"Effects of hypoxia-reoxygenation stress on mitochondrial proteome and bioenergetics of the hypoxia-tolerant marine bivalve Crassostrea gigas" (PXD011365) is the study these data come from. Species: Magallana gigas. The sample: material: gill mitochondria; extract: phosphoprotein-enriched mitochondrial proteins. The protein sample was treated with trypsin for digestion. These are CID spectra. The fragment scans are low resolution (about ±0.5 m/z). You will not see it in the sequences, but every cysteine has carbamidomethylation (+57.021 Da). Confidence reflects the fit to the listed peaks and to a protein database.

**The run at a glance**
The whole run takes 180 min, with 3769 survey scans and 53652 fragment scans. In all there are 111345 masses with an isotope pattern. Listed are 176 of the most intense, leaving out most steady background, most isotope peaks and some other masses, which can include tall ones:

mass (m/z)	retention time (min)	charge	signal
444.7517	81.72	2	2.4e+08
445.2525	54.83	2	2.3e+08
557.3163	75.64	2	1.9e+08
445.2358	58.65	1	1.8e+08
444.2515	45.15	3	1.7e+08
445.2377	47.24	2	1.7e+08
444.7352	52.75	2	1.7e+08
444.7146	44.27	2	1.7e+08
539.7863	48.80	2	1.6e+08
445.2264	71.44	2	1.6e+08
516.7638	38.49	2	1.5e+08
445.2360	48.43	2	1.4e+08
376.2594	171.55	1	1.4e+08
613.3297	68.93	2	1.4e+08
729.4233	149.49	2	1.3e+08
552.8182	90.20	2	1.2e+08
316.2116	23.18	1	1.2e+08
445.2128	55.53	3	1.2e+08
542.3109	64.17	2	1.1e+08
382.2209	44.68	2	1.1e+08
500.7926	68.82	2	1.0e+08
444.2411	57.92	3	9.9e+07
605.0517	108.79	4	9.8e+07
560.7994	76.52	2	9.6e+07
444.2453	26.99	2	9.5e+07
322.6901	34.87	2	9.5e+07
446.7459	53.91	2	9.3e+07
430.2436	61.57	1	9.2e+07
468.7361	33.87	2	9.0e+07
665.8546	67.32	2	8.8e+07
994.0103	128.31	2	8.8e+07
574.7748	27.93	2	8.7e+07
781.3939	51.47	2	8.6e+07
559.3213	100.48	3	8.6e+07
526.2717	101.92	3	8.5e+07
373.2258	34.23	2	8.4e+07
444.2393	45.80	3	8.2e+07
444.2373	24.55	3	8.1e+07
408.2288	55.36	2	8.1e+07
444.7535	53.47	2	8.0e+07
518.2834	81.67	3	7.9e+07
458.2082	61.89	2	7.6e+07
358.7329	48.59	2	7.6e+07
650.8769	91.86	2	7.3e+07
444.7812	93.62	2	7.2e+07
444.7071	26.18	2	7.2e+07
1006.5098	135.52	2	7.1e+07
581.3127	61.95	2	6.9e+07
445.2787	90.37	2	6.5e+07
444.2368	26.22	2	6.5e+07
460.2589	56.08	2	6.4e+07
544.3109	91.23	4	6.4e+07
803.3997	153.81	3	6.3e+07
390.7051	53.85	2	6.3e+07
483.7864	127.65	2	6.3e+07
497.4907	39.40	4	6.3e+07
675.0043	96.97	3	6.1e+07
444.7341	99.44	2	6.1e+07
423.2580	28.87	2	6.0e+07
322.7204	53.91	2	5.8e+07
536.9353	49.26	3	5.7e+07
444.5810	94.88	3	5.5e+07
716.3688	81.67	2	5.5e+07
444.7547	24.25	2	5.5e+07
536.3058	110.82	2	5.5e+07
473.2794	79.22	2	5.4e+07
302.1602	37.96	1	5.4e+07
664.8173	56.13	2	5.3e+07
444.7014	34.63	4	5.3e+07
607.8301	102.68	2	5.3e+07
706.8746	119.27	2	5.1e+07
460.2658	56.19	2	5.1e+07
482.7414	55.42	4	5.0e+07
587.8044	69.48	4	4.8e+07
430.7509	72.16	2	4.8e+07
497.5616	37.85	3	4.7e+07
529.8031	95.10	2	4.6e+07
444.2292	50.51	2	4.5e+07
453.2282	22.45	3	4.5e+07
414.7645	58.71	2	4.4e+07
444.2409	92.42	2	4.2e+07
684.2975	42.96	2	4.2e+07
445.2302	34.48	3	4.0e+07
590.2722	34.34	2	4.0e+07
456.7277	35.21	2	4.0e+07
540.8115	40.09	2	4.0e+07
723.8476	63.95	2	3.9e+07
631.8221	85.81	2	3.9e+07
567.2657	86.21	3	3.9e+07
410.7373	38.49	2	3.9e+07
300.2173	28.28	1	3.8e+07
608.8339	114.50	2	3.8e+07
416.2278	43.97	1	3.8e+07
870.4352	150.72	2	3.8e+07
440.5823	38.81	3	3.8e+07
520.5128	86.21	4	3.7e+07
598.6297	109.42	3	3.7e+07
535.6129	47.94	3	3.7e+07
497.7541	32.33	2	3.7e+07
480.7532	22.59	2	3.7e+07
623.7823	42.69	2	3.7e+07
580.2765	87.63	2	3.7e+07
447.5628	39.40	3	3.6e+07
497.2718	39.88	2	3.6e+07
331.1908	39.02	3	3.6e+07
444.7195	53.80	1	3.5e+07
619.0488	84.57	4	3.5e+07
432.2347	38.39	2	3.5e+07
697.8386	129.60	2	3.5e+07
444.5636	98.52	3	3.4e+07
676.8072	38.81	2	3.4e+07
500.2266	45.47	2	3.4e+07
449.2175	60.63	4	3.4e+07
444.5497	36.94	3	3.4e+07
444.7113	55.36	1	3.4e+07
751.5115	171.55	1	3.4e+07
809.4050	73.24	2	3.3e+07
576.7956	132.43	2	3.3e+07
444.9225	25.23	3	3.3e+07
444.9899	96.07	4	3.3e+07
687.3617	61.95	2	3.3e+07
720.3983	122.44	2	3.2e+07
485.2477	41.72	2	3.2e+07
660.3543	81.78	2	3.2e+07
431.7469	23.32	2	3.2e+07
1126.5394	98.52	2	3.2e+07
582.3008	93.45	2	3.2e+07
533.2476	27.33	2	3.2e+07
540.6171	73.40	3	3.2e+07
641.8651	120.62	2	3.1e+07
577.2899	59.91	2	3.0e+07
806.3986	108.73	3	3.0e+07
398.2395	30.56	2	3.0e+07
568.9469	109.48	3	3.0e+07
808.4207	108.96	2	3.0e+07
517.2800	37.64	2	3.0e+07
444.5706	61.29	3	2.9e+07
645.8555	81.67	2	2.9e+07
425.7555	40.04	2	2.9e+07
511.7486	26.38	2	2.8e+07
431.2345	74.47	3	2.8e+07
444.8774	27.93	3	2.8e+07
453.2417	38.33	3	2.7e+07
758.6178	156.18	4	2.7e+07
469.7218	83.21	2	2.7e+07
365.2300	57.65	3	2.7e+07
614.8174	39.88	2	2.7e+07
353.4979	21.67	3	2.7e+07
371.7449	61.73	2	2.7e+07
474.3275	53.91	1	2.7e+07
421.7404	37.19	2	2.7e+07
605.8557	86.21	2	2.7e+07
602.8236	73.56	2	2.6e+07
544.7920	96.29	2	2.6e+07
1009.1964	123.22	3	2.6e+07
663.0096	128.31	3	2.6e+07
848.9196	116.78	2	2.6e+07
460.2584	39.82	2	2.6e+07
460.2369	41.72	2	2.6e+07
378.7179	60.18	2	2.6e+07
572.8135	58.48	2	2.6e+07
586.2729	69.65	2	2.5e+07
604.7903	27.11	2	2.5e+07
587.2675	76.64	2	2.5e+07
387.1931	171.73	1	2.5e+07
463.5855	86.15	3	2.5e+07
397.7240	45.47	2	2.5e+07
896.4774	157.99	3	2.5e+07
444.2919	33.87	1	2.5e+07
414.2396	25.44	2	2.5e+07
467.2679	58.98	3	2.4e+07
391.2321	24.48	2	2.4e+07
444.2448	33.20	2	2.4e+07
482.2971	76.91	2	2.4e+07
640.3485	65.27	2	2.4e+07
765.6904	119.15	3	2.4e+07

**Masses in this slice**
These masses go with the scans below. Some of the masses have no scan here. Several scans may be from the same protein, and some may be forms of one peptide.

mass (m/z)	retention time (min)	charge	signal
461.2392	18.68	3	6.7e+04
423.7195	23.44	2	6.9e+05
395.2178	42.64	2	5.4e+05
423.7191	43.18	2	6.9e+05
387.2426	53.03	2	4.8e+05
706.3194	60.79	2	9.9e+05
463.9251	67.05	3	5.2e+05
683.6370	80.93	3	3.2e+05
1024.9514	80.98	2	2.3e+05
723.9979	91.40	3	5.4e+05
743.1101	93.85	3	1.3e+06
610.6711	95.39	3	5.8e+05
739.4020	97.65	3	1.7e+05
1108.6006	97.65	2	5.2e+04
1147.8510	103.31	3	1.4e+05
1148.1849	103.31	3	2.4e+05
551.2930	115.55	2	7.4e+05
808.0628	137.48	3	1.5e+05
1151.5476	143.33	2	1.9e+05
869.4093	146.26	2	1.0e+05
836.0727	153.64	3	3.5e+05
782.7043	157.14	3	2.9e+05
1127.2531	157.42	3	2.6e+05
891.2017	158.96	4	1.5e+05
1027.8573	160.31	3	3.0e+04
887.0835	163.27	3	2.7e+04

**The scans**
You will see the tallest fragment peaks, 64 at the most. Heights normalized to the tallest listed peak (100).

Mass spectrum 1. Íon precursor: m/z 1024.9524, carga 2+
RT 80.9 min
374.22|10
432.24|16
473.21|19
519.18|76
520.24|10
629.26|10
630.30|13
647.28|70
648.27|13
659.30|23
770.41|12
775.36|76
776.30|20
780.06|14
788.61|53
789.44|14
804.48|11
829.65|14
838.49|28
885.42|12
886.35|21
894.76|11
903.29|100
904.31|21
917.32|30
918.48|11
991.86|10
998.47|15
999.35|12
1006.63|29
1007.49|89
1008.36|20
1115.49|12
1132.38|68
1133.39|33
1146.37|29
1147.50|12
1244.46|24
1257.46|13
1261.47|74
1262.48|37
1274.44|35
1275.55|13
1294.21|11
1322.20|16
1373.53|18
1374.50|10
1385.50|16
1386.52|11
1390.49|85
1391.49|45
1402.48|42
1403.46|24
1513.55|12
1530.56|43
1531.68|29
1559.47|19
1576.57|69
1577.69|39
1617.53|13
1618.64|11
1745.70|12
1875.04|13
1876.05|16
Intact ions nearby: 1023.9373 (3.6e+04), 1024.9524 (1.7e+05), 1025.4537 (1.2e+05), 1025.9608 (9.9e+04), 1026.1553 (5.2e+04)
Explained peaks:
y3 432.24
y4 519.18
y5 647.28
y6 775.36
y7 903.29
y9 1132.38
y10 1261.47
y11 1390.49
y12 1576.57
y12++ 788.61
y13++ 838.49
b3 374.22
b4 473.21
b5 659.30
b7 917.32
b9 1146.37
b10 1274.44
b11 1402.48
b12 1530.56
b13 1617.53
b14 1745.70
y5-H2O 629.26
y7-H2O 885.42
y7-NH3 886.35
y10-NH3 1244.46
y11-NH3 1373.53
y12-NH3 1559.47
b6-H2O 770.41
b10-NH3 1257.46
b11-NH3 1385.50
b12-NH3 1513.55
y4 isotope 520.24
y5 isotope 648.27
y6 isotope 776.30
y7 isotope 904.31
b7 isotope 918.48
y9 isotope 1133.39
b9 isotope 1147.50
y10 isotope 1262.48
b10 isotope 1275.55
y11-NH3 isotope 1374.50
b11-NH3 isotope 1386.52
y11 isotope 1391.49
b11 isotope 1403.46
b12 isotope 1531.68
y12 isotope 1577.69
b13 isotope 1618.64
Plausible peptides:
#1 IMEVWEENDQQQSQER, probability 0.99

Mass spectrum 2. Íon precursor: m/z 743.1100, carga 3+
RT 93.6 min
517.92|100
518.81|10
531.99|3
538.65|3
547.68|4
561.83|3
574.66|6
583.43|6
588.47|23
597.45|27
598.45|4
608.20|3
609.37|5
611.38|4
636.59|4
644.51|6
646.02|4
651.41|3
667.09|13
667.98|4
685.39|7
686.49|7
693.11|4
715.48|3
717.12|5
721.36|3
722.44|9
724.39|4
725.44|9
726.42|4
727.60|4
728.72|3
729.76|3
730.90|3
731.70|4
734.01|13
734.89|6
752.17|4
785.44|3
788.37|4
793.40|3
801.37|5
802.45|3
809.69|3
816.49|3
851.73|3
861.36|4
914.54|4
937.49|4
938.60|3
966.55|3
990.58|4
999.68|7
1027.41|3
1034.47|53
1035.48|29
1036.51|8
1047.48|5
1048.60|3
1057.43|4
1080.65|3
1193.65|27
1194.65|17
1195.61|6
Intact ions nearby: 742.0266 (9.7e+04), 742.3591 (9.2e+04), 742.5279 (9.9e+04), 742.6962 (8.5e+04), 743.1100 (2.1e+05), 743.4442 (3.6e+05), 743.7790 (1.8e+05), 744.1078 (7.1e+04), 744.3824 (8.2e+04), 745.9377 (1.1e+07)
Explained peaks:
y8 937.49
y9 1034.47
y9++ 517.92
b11 1080.65
b12 1193.65
b12++ 597.45
b12-H2O++ 588.47
y8 isotope 938.60
y9 isotope 1035.48
b12 isotope 1194.65
Plausible peptides:
#1 KPVVLVGSQATLPPVPVEQLR, probability 0.90

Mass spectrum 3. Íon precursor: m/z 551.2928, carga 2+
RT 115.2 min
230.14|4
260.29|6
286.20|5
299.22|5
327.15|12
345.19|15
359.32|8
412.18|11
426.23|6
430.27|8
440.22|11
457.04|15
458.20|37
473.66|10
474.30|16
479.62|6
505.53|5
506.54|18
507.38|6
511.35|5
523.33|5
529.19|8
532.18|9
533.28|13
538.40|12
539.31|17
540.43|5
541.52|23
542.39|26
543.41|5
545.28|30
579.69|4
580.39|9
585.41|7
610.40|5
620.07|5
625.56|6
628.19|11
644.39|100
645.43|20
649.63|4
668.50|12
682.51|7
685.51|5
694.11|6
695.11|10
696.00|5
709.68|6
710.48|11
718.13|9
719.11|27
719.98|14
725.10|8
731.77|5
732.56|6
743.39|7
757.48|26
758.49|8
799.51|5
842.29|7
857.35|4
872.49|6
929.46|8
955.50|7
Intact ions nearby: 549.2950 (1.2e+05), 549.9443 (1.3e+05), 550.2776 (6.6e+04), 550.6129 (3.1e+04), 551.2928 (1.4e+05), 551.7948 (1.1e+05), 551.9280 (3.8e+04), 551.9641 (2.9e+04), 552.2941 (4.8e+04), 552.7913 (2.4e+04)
Explained peaks:
y2 260.29
y3 359.32
y4 474.30
y5 545.28
y6 644.39
y7 757.48
y8 872.49
y9 929.46
b3 230.14
b4 345.19
b5 458.20
b7 628.19
b8 743.39
b10 955.50
b4-H2O 327.15
b5-H2O 440.22
b6-H2O 539.31
prec-H2O++ 542.39
b6-H2O isotope 540.43
y6 isotope 645.43
y7 isotope 758.49
Plausible peptides:
#1 N[+0.9840]GGDIVADVLK, probability 0.98

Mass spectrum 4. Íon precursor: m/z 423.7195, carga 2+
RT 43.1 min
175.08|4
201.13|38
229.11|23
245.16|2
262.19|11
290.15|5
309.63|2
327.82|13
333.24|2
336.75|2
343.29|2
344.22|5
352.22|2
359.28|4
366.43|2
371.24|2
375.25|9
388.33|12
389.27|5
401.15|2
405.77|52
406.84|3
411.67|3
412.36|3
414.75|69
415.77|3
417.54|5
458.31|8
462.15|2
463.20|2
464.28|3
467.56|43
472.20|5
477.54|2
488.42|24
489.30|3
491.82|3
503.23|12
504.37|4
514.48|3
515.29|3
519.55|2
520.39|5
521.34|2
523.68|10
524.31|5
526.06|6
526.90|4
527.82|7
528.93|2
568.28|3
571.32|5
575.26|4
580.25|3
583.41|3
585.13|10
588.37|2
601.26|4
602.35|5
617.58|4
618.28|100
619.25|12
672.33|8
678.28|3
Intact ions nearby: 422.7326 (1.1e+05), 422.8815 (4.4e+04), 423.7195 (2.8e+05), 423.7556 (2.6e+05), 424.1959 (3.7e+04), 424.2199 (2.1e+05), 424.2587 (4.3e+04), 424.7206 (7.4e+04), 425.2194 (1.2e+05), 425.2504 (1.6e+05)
Explained peaks:
y1 175.08
y2 262.19
y3 375.25
y4 503.23
y5 618.28
b2 229.11
b3 344.22
b4 472.20
b6 672.33
y2-NH3 245.16
y5-NH3 601.26
b5-NH3 568.28
a2 201.13
prec-H2O++ 414.75
y4 isotope 504.37
y5 isotope 619.25
Plausible peptides:
#1 DIDQLSR, probability 0.85
#2 something else, probability 0.15

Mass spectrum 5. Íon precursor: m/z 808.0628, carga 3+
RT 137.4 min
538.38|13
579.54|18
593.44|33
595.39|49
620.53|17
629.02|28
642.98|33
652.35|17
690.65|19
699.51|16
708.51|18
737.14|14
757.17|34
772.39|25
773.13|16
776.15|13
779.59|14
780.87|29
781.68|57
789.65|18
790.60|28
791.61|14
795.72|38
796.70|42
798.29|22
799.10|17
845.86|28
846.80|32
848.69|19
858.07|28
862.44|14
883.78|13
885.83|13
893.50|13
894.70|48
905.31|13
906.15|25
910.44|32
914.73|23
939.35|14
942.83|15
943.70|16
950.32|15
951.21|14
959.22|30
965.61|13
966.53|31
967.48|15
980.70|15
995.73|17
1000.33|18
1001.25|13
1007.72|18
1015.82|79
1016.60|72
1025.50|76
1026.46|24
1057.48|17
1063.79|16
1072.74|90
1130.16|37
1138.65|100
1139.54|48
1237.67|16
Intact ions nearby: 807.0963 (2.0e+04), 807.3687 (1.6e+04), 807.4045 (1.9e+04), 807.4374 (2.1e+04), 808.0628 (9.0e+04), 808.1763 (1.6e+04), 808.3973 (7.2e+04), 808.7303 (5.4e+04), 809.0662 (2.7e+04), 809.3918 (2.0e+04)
Explained peaks:
y4 538.38
y5 595.39
y6 708.51
y8 910.44
y9 1025.50
y11 1237.67
y14++ 780.87
y16++ 894.70
y17++ 959.22
y19++ 1072.74
y20++ 1130.16
b7 862.44
b10++ 593.44
b11++ 642.98
b12++ 699.51
b13++ 757.17
b15++ 858.07
b16++ 914.73
y8-NH3 893.50
y10 or b20++ 1138.65
y9 isotope 1026.46
Plausible peptides:
#1 YDINENISHVVLDDSIGDLYK, probability 0.99

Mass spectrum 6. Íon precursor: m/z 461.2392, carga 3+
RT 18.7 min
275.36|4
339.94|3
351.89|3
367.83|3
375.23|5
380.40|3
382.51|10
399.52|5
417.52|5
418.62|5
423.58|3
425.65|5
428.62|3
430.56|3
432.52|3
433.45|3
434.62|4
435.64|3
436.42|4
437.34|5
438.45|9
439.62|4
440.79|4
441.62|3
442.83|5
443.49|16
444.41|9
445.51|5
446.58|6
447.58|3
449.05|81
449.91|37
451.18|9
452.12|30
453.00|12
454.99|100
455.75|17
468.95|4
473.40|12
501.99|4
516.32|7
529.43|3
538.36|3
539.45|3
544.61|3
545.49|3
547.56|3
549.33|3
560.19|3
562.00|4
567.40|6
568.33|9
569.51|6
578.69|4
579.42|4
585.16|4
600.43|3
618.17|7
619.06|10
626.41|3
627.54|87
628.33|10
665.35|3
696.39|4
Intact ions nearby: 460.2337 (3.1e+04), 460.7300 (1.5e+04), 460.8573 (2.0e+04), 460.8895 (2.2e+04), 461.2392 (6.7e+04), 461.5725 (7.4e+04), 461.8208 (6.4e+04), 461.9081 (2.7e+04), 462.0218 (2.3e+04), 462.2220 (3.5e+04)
Explained peaks:
y3 438.45
y5 696.39
y10++ 627.54
b5-NH3 568.33
Plausible peptides:
#1 KPVEMTEEYKK, probability 0.99

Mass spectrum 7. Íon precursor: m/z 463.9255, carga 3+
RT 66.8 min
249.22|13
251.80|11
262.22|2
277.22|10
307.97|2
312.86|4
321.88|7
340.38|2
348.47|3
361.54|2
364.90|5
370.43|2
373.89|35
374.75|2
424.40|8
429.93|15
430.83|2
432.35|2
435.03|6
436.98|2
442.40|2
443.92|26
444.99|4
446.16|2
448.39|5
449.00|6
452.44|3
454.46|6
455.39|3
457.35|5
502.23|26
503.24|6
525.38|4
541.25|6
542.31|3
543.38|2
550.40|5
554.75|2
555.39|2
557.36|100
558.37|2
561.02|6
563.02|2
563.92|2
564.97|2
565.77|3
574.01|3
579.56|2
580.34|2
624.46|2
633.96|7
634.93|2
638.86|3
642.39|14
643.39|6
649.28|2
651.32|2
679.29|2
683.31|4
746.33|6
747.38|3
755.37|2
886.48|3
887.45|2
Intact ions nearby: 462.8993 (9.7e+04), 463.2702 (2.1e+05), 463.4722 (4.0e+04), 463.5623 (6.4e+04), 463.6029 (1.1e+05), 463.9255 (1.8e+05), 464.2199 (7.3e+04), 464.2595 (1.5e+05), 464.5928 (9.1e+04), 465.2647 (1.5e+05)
Explained peaks:
y7++ 443.92
y10++ 638.86
b6++ 373.89
Plausible peptides:
#1 LIIYMISSFFR, probability 0.85
#2 something else, probability 0.15

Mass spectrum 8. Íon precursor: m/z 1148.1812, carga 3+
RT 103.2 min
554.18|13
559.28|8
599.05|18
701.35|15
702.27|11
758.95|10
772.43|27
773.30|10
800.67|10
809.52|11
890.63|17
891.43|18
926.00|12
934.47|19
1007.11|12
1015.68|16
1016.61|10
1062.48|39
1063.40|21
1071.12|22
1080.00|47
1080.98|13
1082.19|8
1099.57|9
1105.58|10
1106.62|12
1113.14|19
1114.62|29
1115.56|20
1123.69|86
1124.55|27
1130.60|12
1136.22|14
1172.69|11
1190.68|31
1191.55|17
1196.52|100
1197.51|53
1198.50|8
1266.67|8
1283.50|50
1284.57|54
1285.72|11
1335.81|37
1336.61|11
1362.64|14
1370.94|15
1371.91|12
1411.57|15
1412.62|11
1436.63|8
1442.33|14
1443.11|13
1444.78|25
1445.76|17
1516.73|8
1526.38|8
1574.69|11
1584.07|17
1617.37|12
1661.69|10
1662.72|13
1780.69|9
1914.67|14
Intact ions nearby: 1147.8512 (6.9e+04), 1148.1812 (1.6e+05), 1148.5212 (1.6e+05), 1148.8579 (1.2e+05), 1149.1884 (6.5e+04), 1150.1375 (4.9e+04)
Explained peaks:
y4 554.18
y5 701.35
y6 772.43
y10 1099.57
y11 1196.52
y11++ 599.05
y12 1283.50
y13 1411.57
y14 1574.69
y15 1661.69
y22++ 1190.68
y27++ 1442.33
b4 559.28
b9 1062.48
b14 1516.73
b14++ 758.95
b15++ 809.52
b16 1780.69
b17++ 934.47
b19++ 1080.00
b20++ 1123.69
b25++ 1335.81
b27++ 1444.78
b28++ 1526.38
b29++ 1584.07
y12-NH3 1266.67
b18-H2O++ 1007.11
b19-H2O++ 1071.12
b20-H2O++ 1114.62
b27-NH3++ 1436.63
b7 or b16++ 890.63
y6 isotope 773.30
b9 isotope 1063.40
y11 isotope 1197.51
y13 isotope 1412.62
Plausible peptides:
#1 SEWRPAYGDPTGAQTYSYQSPGGNVAFYDTR via the M+1 peak, probability 0.85
#2 something else, probability 0.15

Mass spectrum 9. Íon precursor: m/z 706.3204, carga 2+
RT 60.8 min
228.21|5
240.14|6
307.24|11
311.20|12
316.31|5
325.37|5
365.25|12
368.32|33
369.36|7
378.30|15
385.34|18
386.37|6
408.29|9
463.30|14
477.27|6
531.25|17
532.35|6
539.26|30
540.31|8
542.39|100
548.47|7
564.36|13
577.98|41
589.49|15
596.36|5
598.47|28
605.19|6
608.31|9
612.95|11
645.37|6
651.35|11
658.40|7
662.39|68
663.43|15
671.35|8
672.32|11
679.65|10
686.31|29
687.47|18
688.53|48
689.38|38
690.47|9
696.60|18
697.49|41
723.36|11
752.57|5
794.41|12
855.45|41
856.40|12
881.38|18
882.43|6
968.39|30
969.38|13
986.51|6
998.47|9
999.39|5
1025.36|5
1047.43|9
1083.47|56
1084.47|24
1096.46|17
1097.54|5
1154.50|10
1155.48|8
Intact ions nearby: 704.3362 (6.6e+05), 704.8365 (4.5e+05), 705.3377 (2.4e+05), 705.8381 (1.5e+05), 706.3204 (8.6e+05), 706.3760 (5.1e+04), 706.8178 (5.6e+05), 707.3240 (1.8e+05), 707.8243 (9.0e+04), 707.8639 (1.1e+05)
Explained peaks:
y2 307.24
y3 378.30
y4 477.27
y5 564.36
y6 651.35
y8 855.45
y9 986.51
y10 1083.47
y10++ 542.39
y11 1154.50
y11++ 577.98
b2-H2O 240.14
b3-H2O 311.20
b4-H2O 408.29
b5-H2O 539.26
b6-H2O 686.31
prec-H2O++ 697.49
y8 isotope 856.40
y10 isotope 1084.47
y11 isotope 1155.48
Plausible peptides:
#1 EQAPMFGSSVACK, probability 0.99

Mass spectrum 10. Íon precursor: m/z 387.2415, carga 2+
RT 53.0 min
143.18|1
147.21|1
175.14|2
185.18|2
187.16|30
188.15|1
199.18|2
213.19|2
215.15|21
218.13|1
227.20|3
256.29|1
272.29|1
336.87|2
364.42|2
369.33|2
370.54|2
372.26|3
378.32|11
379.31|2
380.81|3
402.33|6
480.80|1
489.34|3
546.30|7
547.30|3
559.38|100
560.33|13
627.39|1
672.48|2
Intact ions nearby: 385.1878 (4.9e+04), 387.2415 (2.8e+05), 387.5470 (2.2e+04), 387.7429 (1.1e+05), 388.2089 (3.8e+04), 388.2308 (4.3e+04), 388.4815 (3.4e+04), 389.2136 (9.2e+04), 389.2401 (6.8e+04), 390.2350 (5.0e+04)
Explained peaks:
y5 559.38
b2 215.15
a2 187.16
prec-H2O++ 378.32
y5 isotope 560.33
Plausible peptides:
#1 ITLEVAK, probability 0.25
#2 something else, probability 0.75

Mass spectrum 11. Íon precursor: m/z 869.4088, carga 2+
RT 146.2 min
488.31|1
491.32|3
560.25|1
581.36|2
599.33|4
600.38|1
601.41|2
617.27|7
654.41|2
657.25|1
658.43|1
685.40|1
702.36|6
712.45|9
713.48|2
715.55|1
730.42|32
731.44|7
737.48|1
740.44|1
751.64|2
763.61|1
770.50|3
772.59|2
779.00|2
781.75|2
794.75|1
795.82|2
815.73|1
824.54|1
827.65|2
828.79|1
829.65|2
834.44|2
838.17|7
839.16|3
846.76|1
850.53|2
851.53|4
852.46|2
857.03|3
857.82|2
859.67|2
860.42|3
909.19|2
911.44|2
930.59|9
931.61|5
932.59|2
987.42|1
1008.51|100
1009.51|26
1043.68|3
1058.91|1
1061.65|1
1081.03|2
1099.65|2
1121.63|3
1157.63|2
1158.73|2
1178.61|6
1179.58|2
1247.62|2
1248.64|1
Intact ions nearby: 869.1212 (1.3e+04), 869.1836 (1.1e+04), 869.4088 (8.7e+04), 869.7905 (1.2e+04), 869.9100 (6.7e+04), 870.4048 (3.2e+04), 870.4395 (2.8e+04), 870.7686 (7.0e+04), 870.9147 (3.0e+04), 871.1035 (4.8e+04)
Explained peaks:
y5 491.32
y8 911.44
y9 1008.51
y10 1121.63
y11 1178.61
b6 617.27
b7 730.42
b11 1247.62
b6-H2O 599.33
b7-H2O 712.45
a7 702.36
prec-H2O++ 860.42
b6-H2O isotope 600.38
b7-H2O isotope 713.48
b7 isotope 731.44
y9 isotope 1009.51
y11 isotope 1179.58
b11 isotope 1248.64
Plausible peptides:
#1 ALEDMGIPCFLGGMAR, probability 0.90

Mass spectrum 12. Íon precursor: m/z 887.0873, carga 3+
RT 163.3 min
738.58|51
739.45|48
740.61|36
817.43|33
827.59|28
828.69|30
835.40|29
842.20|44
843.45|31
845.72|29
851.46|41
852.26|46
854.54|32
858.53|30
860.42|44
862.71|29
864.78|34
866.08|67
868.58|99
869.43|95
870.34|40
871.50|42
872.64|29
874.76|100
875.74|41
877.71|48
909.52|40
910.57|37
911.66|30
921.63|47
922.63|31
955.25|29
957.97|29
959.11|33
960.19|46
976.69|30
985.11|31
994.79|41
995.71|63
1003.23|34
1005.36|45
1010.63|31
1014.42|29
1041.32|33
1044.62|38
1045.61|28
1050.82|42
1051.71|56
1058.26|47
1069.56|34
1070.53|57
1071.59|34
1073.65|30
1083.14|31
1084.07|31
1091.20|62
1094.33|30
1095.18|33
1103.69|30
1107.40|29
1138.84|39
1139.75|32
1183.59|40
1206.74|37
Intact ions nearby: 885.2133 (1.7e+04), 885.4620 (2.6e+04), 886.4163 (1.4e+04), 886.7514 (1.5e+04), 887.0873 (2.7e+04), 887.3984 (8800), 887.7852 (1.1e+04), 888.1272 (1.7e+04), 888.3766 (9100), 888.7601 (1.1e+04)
Explained peaks: no ion series assigned
Plausible peptides: no confident match

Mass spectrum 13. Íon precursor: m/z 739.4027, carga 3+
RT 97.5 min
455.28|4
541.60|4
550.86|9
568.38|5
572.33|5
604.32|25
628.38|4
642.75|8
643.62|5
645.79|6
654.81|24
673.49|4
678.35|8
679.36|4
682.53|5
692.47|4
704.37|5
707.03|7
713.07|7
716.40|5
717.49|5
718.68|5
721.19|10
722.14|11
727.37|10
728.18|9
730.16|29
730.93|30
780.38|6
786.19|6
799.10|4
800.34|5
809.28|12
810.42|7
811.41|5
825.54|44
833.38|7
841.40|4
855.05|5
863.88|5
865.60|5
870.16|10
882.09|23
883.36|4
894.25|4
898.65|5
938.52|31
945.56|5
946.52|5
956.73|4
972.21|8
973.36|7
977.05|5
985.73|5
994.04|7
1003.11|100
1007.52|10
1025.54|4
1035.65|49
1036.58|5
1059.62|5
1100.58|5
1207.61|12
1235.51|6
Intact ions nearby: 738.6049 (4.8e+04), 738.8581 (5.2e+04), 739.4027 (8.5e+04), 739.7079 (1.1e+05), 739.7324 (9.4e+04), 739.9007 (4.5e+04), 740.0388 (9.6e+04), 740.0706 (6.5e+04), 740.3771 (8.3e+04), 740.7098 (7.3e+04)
Explained peaks:
y8 833.38
y11 1100.58
y11++ 550.86
b8 717.49
b12 1059.62
b23++ 1035.65
Plausible peptides:
#1 MSGTIGVAAVTAGPGLTNTVTAVK, probability 0.90

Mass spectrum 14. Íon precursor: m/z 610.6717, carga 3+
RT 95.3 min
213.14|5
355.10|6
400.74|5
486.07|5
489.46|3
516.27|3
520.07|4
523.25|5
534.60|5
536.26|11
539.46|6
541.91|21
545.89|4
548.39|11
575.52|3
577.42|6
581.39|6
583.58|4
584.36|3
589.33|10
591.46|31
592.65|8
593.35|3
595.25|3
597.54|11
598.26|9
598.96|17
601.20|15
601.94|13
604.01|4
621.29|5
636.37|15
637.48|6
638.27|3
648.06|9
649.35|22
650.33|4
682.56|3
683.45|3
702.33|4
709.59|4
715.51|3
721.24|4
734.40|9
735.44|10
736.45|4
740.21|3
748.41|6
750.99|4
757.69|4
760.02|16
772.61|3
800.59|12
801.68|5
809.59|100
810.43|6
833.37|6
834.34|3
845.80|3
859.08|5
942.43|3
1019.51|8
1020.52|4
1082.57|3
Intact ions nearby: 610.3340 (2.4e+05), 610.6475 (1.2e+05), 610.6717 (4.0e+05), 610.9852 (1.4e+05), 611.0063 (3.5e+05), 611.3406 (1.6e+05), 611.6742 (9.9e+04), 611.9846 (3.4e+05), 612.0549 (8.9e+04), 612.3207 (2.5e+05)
Explained peaks:
y5 536.26
y6 649.35
y7 748.41
y10++ 581.39
y12++ 702.33
y13++ 760.02
y14++ 809.59
y15++ 859.08
b2 213.14
b9 1082.57
b9++ 541.91
b10++ 591.46
b11++ 648.06
y14-H2O++ 800.59
y6 isotope 650.33
Plausible peptides:
#1 IVVDELRQEVLSTNSK, probability 0.99

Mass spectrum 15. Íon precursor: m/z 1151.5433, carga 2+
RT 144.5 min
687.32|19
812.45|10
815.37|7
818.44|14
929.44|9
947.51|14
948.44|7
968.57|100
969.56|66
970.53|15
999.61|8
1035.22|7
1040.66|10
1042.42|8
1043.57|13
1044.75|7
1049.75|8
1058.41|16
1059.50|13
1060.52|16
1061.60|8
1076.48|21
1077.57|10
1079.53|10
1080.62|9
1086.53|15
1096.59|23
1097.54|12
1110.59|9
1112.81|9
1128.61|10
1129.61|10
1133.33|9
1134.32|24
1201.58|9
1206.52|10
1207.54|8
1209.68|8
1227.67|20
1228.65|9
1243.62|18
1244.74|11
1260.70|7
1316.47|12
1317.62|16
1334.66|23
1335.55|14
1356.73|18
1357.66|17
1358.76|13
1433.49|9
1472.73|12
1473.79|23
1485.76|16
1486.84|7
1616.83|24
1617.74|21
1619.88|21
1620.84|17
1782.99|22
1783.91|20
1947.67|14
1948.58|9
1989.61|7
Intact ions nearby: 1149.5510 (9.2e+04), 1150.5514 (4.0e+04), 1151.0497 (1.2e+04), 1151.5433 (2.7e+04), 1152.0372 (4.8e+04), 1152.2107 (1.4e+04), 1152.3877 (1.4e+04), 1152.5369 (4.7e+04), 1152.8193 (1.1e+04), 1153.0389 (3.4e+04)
Explained peaks:
y8 968.57
y9 1096.59
y10 1243.62
y12 1472.73
y13 1619.88
y14 1782.99
b10 1206.52
b11 1334.66
b7-H2O 812.45
b9-NH3 1042.42
b11-NH3 1317.62
y8 isotope 969.56
y9 isotope 1097.54
b10 isotope 1207.54
y10 isotope 1244.74
b11 isotope 1335.55
y13 isotope 1620.84
y14 isotope 1783.91
Plausible peptides:
#1 TFDGVYFDNFQPGEYVLYK, probability 0.99

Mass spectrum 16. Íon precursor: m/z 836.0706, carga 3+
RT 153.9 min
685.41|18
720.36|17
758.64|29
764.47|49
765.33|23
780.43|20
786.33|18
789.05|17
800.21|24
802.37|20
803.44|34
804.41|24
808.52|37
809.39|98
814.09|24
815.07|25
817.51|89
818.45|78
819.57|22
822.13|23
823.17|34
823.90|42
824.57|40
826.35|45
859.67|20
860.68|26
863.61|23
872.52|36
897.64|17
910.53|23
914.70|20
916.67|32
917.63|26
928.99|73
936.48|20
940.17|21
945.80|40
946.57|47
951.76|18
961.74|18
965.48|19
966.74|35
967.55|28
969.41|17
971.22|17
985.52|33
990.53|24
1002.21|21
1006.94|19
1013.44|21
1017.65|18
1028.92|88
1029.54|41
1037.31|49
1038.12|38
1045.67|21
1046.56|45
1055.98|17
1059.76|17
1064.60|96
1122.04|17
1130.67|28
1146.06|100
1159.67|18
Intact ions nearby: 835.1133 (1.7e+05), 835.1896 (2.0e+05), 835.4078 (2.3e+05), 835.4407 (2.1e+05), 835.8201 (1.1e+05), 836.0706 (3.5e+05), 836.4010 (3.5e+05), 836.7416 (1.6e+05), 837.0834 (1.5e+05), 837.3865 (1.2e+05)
Explained peaks:
y7 803.44
y11++ 685.41
y13++ 808.52
y14++ 872.52
y15++ 928.99
y16++ 985.52
y17++ 1028.92
y18++ 1064.60
y19++ 1146.06
b9 990.53
Plausible peptides:
#1 TNYASLLQVFWENHNPTQGMR, probability 0.99

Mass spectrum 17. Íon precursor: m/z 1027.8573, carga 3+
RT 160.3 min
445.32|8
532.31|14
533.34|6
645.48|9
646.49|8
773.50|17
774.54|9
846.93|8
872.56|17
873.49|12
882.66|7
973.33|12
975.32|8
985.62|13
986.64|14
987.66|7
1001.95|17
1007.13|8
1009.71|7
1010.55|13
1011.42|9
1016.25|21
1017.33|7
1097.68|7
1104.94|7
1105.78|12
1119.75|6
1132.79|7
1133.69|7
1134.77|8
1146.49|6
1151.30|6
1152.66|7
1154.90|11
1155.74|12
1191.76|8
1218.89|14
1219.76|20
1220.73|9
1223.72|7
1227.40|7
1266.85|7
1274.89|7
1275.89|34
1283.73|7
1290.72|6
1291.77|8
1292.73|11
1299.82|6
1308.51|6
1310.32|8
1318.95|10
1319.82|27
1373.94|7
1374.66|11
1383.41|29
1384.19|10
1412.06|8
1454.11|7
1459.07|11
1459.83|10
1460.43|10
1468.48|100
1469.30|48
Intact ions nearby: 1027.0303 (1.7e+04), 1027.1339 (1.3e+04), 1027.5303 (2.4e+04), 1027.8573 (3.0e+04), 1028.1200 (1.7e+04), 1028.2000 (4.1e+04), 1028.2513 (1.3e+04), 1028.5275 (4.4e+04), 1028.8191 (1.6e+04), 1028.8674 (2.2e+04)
Explained peaks:
y4 445.32
y5 532.31
y6 645.48
y7 773.50
y8 872.56
y9 985.62
y10 1132.79
y11 1219.76
y12 1290.72
b11 1292.73
b15++ 846.93
b20++ 1105.78
b23++ 1275.89
b25++ 1383.41
b27++ 1468.48
b23-H2O++ 1266.85
b24-H2O++ 1310.32
y5 isotope 533.34
y7 isotope 774.54
y8 isotope 873.49
y11 isotope 1220.73
Plausible peptides:
#1 N[+0.9840]SDMFWKPTIAVEGDVASFIVQISQGLK, probability 0.75
#2 something else, probability 0.25

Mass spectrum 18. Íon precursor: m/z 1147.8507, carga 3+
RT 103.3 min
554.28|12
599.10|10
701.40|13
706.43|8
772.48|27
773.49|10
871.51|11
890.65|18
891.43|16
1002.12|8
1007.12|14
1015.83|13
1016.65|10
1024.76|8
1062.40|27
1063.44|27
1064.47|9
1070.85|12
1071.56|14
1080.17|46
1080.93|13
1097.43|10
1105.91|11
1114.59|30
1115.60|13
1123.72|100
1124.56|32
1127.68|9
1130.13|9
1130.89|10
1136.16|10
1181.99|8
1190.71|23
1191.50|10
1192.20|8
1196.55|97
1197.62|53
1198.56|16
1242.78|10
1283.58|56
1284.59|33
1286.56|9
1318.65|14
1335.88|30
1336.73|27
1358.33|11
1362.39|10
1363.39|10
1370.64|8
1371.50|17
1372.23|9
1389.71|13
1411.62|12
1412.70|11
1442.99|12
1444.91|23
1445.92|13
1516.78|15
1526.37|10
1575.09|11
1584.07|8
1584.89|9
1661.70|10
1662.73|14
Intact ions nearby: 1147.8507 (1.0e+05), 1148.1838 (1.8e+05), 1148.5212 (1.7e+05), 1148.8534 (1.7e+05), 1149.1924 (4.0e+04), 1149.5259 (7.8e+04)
Explained peaks:
y4 554.28
y5 701.40
y6 772.48
y7 871.51
y11 1196.55
y11++ 599.10
y12 1283.58
y13 1411.62
y13++ 706.43
y15 1661.70
y19++ 1063.44
y22++ 1190.71
y25++ 1358.33
b9 1062.40
b14 1516.78
b19++ 1080.17
b20++ 1123.72
b24++ 1286.56
b25++ 1335.88
b27++ 1444.91
b28++ 1526.37
b29++ 1584.07
b13-H2O 1370.64
b18-H2O++ 1007.12
b20-H2O++ 1114.59
b26-H2O++ 1362.39
b7 or b16++ 890.65
b26++ or b13-NH3 1371.50
y6 isotope 773.49
y11 isotope 1197.62
y12 isotope 1284.59
y13 isotope 1412.70
Plausible peptides:
#1 SEWRPAYGDPTGAQTYSYQSPGGNVAFYDTR, probability 0.99

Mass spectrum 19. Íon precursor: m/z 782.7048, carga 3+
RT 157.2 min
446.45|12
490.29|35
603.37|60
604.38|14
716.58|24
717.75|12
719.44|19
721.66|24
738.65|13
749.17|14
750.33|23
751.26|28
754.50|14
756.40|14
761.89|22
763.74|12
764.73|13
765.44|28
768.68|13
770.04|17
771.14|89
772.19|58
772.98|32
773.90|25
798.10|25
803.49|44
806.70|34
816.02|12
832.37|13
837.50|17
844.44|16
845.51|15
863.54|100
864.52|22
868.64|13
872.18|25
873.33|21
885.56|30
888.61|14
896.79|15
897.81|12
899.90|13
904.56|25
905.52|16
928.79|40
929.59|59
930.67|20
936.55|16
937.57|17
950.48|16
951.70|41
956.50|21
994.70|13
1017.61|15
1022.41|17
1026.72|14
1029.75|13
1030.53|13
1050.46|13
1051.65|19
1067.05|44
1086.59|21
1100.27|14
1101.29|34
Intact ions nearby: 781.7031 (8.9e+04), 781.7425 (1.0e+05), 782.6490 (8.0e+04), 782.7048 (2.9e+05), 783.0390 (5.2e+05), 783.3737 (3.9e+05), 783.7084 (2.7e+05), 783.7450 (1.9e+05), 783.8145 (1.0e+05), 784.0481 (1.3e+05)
Explained peaks:
y4 490.29
y5 603.37
y6 716.58
y7 803.49
y8 904.56
y9 1051.65
y15++ 863.54
b6 750.33
b8 950.48
b14++ 816.02
b16++ 928.79
b19++ 1086.59
y5 isotope 604.38
y6 isotope 717.75
y8 isotope 905.52
Plausible peptides:
#1 [+42.0106]-SSEKFESLDDDFTSILDSLR, probability 0.98

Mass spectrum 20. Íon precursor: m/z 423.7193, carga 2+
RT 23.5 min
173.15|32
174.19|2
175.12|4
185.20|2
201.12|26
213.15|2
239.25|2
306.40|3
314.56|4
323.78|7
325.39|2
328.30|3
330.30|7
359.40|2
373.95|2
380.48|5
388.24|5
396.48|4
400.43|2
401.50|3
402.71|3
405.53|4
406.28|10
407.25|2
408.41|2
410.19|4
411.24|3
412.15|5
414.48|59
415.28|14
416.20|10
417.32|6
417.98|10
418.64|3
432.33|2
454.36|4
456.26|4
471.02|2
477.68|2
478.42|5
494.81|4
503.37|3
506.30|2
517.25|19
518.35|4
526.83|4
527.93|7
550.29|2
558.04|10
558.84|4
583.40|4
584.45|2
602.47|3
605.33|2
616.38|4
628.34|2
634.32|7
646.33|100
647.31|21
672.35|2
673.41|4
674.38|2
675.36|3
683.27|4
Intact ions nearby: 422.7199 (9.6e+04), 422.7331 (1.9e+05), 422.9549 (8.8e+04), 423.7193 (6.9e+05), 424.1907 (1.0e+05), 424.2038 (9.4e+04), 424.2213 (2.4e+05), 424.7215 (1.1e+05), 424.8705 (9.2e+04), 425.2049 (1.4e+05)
Explained peaks:
y1 175.12
y3 388.24
y4 517.25
y5 646.33
b2 201.12
b6 672.35
y5-H2O 628.34
a2 173.15
prec-H2O++ 414.48
y4 isotope 518.35
y5 isotope 647.31
Plausible peptides:
#1 SLEENVR, probability 0.60
#2 something else, probability 0.40

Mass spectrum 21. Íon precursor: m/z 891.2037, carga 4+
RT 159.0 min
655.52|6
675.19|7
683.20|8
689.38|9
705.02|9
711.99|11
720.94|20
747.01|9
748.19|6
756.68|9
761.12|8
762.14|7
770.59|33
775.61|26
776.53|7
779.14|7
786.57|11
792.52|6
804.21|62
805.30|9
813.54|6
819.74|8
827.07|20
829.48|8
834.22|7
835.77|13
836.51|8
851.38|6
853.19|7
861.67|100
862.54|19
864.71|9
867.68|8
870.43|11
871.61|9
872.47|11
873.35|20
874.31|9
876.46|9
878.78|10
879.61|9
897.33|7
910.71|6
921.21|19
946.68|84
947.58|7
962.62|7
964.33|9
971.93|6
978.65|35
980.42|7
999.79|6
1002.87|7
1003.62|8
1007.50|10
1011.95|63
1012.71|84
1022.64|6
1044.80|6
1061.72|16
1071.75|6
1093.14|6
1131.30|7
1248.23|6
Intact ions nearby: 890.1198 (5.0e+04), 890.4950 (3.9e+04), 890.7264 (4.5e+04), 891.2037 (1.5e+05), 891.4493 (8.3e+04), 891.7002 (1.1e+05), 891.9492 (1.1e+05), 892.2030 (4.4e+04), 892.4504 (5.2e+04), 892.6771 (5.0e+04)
Explained peaks:
y12++ 689.38
y13++ 747.01
y14++ 775.61
y15++ 804.21
y16++ 861.67
y18++ 946.68
y19++ 1011.95
y20++ 1061.72
b7 792.52
b9 1022.64
b13++ 720.94
b14++ 770.59
b17++ 921.21
b18++ 978.65
b21++ 1093.14
y7-H2O 870.43
b16-H2O++ 876.46
Plausible peptides:
#1 VLHIAEEVMSDDTVMVADGGDFVATAAYILRPR, probability 0.90

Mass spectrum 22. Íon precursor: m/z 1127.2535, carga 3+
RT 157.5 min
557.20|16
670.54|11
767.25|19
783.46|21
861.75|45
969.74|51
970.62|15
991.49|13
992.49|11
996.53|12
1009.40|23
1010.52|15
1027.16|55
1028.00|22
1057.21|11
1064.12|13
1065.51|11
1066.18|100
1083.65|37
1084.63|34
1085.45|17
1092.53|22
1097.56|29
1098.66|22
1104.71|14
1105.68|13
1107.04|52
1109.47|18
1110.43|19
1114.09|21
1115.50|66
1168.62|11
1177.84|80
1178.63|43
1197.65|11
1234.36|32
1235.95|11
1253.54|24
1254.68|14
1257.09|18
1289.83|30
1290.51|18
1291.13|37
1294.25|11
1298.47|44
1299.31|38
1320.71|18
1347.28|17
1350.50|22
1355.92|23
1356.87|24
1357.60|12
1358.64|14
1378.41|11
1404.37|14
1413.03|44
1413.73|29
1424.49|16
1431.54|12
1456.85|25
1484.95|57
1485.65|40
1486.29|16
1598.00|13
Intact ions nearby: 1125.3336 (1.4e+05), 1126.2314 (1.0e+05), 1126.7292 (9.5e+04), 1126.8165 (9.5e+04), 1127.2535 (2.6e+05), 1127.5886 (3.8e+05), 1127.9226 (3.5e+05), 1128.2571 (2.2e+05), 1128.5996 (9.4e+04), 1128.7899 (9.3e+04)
Explained peaks:
y5 557.20
y6 670.54
y7 783.46
y9 996.53
y10 1097.56
y12 1253.54
y16++ 861.75
y18++ 969.74
y19++ 1027.16
y20++ 1083.65
y22++ 1177.84
y23++ 1234.36
y24++ 1298.47
y26++ 1413.03
y28++ 1484.95
y30++ 1598.00
b20++ 1064.12
b21++ 1092.53
b8-H2O 767.25
b10-NH3 1009.40
b11-H2O 1109.47
b11-NH3 1110.43
y25++ or b26++ 1355.92
b10-NH3 isotope 1010.52
y10 isotope 1098.66
y12 isotope 1254.68
Plausible peptides:
#1 QGPEGSNDQITSLDTDRLAQGVTNVLLAITPR, probability 0.99

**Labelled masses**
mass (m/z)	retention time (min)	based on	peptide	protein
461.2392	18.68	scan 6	KPVEMTEEYKK	Large ribosomal subunit protein mL62 (A0A8W8NQV9)
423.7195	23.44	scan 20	SLEENVR (uncertain)	-
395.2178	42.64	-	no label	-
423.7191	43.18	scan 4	DIDQLSR	t-SNARE coiled-coil homology domain-containing protein (A0A8W8HRA3)
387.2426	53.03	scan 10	ITLEVAK (only a guess)	-
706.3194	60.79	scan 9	EQAPMFGSSVACK	2-hydroxyacyl-CoA lyase 2 (K1QG61)
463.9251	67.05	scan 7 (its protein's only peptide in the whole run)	LIIYMISSFFR	Cleft lip and palate transmembrane protein 1-like protein (A0A8W8I641) (rests on one peptide)
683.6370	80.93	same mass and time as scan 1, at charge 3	IMEVWEENDQQQSQER	Serine/threonine-protein phosphatase 6 regulatory subunit 3 (A0A8W8J921)
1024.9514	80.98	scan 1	IMEVWEENDQQQSQER	Serine/threonine-protein phosphatase 6 regulatory subunit 3 (A0A8W8J921)
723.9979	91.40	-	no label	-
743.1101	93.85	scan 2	KPVVLVGSQATLPPVPVEQLR	2-hydroxyacyl-CoA lyase 2 (K1QG61)
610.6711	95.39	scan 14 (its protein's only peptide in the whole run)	IVVDELRQEVLSTNSK	Small ribosomal subunit protein RACK1 (K1RV41) (rests on one peptide)
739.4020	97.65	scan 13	MSGTIGVAAVTAGPGLTNTVTAVK	2-hydroxyacyl-CoA lyase 2 (K1QG61)
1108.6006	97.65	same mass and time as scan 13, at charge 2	MSGTIGVAAVTAGPGLTNTVTAVK	2-hydroxyacyl-CoA lyase 2 (K1QG61)
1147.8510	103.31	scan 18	SEWRPAYGDPTGAQTYSYQSPGGNVAFYDTR	von Willebrand factor D and EGF domain-containing protein (A0A8W8ILS9)
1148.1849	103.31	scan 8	SEWRPAYGDPTGAQTYSYQSPGGNVAFYDTR via the M+1 peak	von Willebrand factor D and EGF domain-containing protein (A0A8W8ILS9)
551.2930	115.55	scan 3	N[+0.9840]GGDIVADVLK	2-hydroxyacyl-CoA lyase 2 (K1QG61)
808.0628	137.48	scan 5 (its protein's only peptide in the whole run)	YDINENISHVVLDDSIGDLYK	Tripartite motif-containing protein 2 (A0A8W8M4Q7) (rests on one peptide)
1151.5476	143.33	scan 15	TFDGVYFDNFQPGEYVLYK	von Willebrand factor D and EGF domain-containing protein (A0A8W8ILS9)
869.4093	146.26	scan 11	ALEDMGIPCFLGGMAR	2-hydroxyacyl-CoA lyase 2 (K1QG61)
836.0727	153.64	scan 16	TNYASLLQVFWENHNPTQGMR	Mitochondrial peptide methionine sulfoxide reductase (A0A8W8N2L5)
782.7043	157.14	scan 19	[+42.0106]-SSEKFESLDDDFTSILDSLR	t-SNARE coiled-coil homology domain-containing protein (A0A8W8HRA3)
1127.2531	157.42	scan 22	QGPEGSNDQITSLDTDRLAQGVTNVLLAITPR	Serine/threonine-protein phosphatase 6 regulatory subunit 3 (A0A8W8J921)
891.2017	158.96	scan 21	VLHIAEEVMSDDTVMVADGGDFVATAAYILRPR	2-hydroxyacyl-CoA lyase 2 (K1QG61)
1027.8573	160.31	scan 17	N[+0.9840]SDMFWKPTIAVEGDVASFIVQISQGLK (uncertain)	2-hydroxyacyl-CoA lyase 2 (K1QG61), if the peptide is right
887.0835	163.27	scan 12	no label	-

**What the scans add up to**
- Scans 1 and 22: 2 peptides of Serine/threonine-protein phosphatase 6 regulatory subunit 3 (A0A8W8J921, Magallana gigas). These scans cover residues 281-312 and 431-446 of its 984 residues.
- Scans 2, 3, 9, 11, 13 and 21: 6 peptides of 2-hydroxyacyl-CoA lyase 2 (CGI_10016018, K1QG61, Magallana gigas). These scans cover residues 53-63, 111-134, 286-306, 308-323, 456-488 and 563-575 of its 638 residues. Scan 17 may belong here too.
- Scans 4 and 19: 2 peptides of t-SNARE coiled-coil homology domain-containing protein (A0A8W8HRA3, Magallana gigas). These scans cover residues 2-21 and 82-88 of its 218 residues.
- Scans 8, 15 and 18: 2 peptides of von Willebrand factor D and EGF domain-containing protein (A0A8W8ILS9, Magallana gigas). These scans cover residues 8501-8519 and 9133-9163 of its 9171 residues.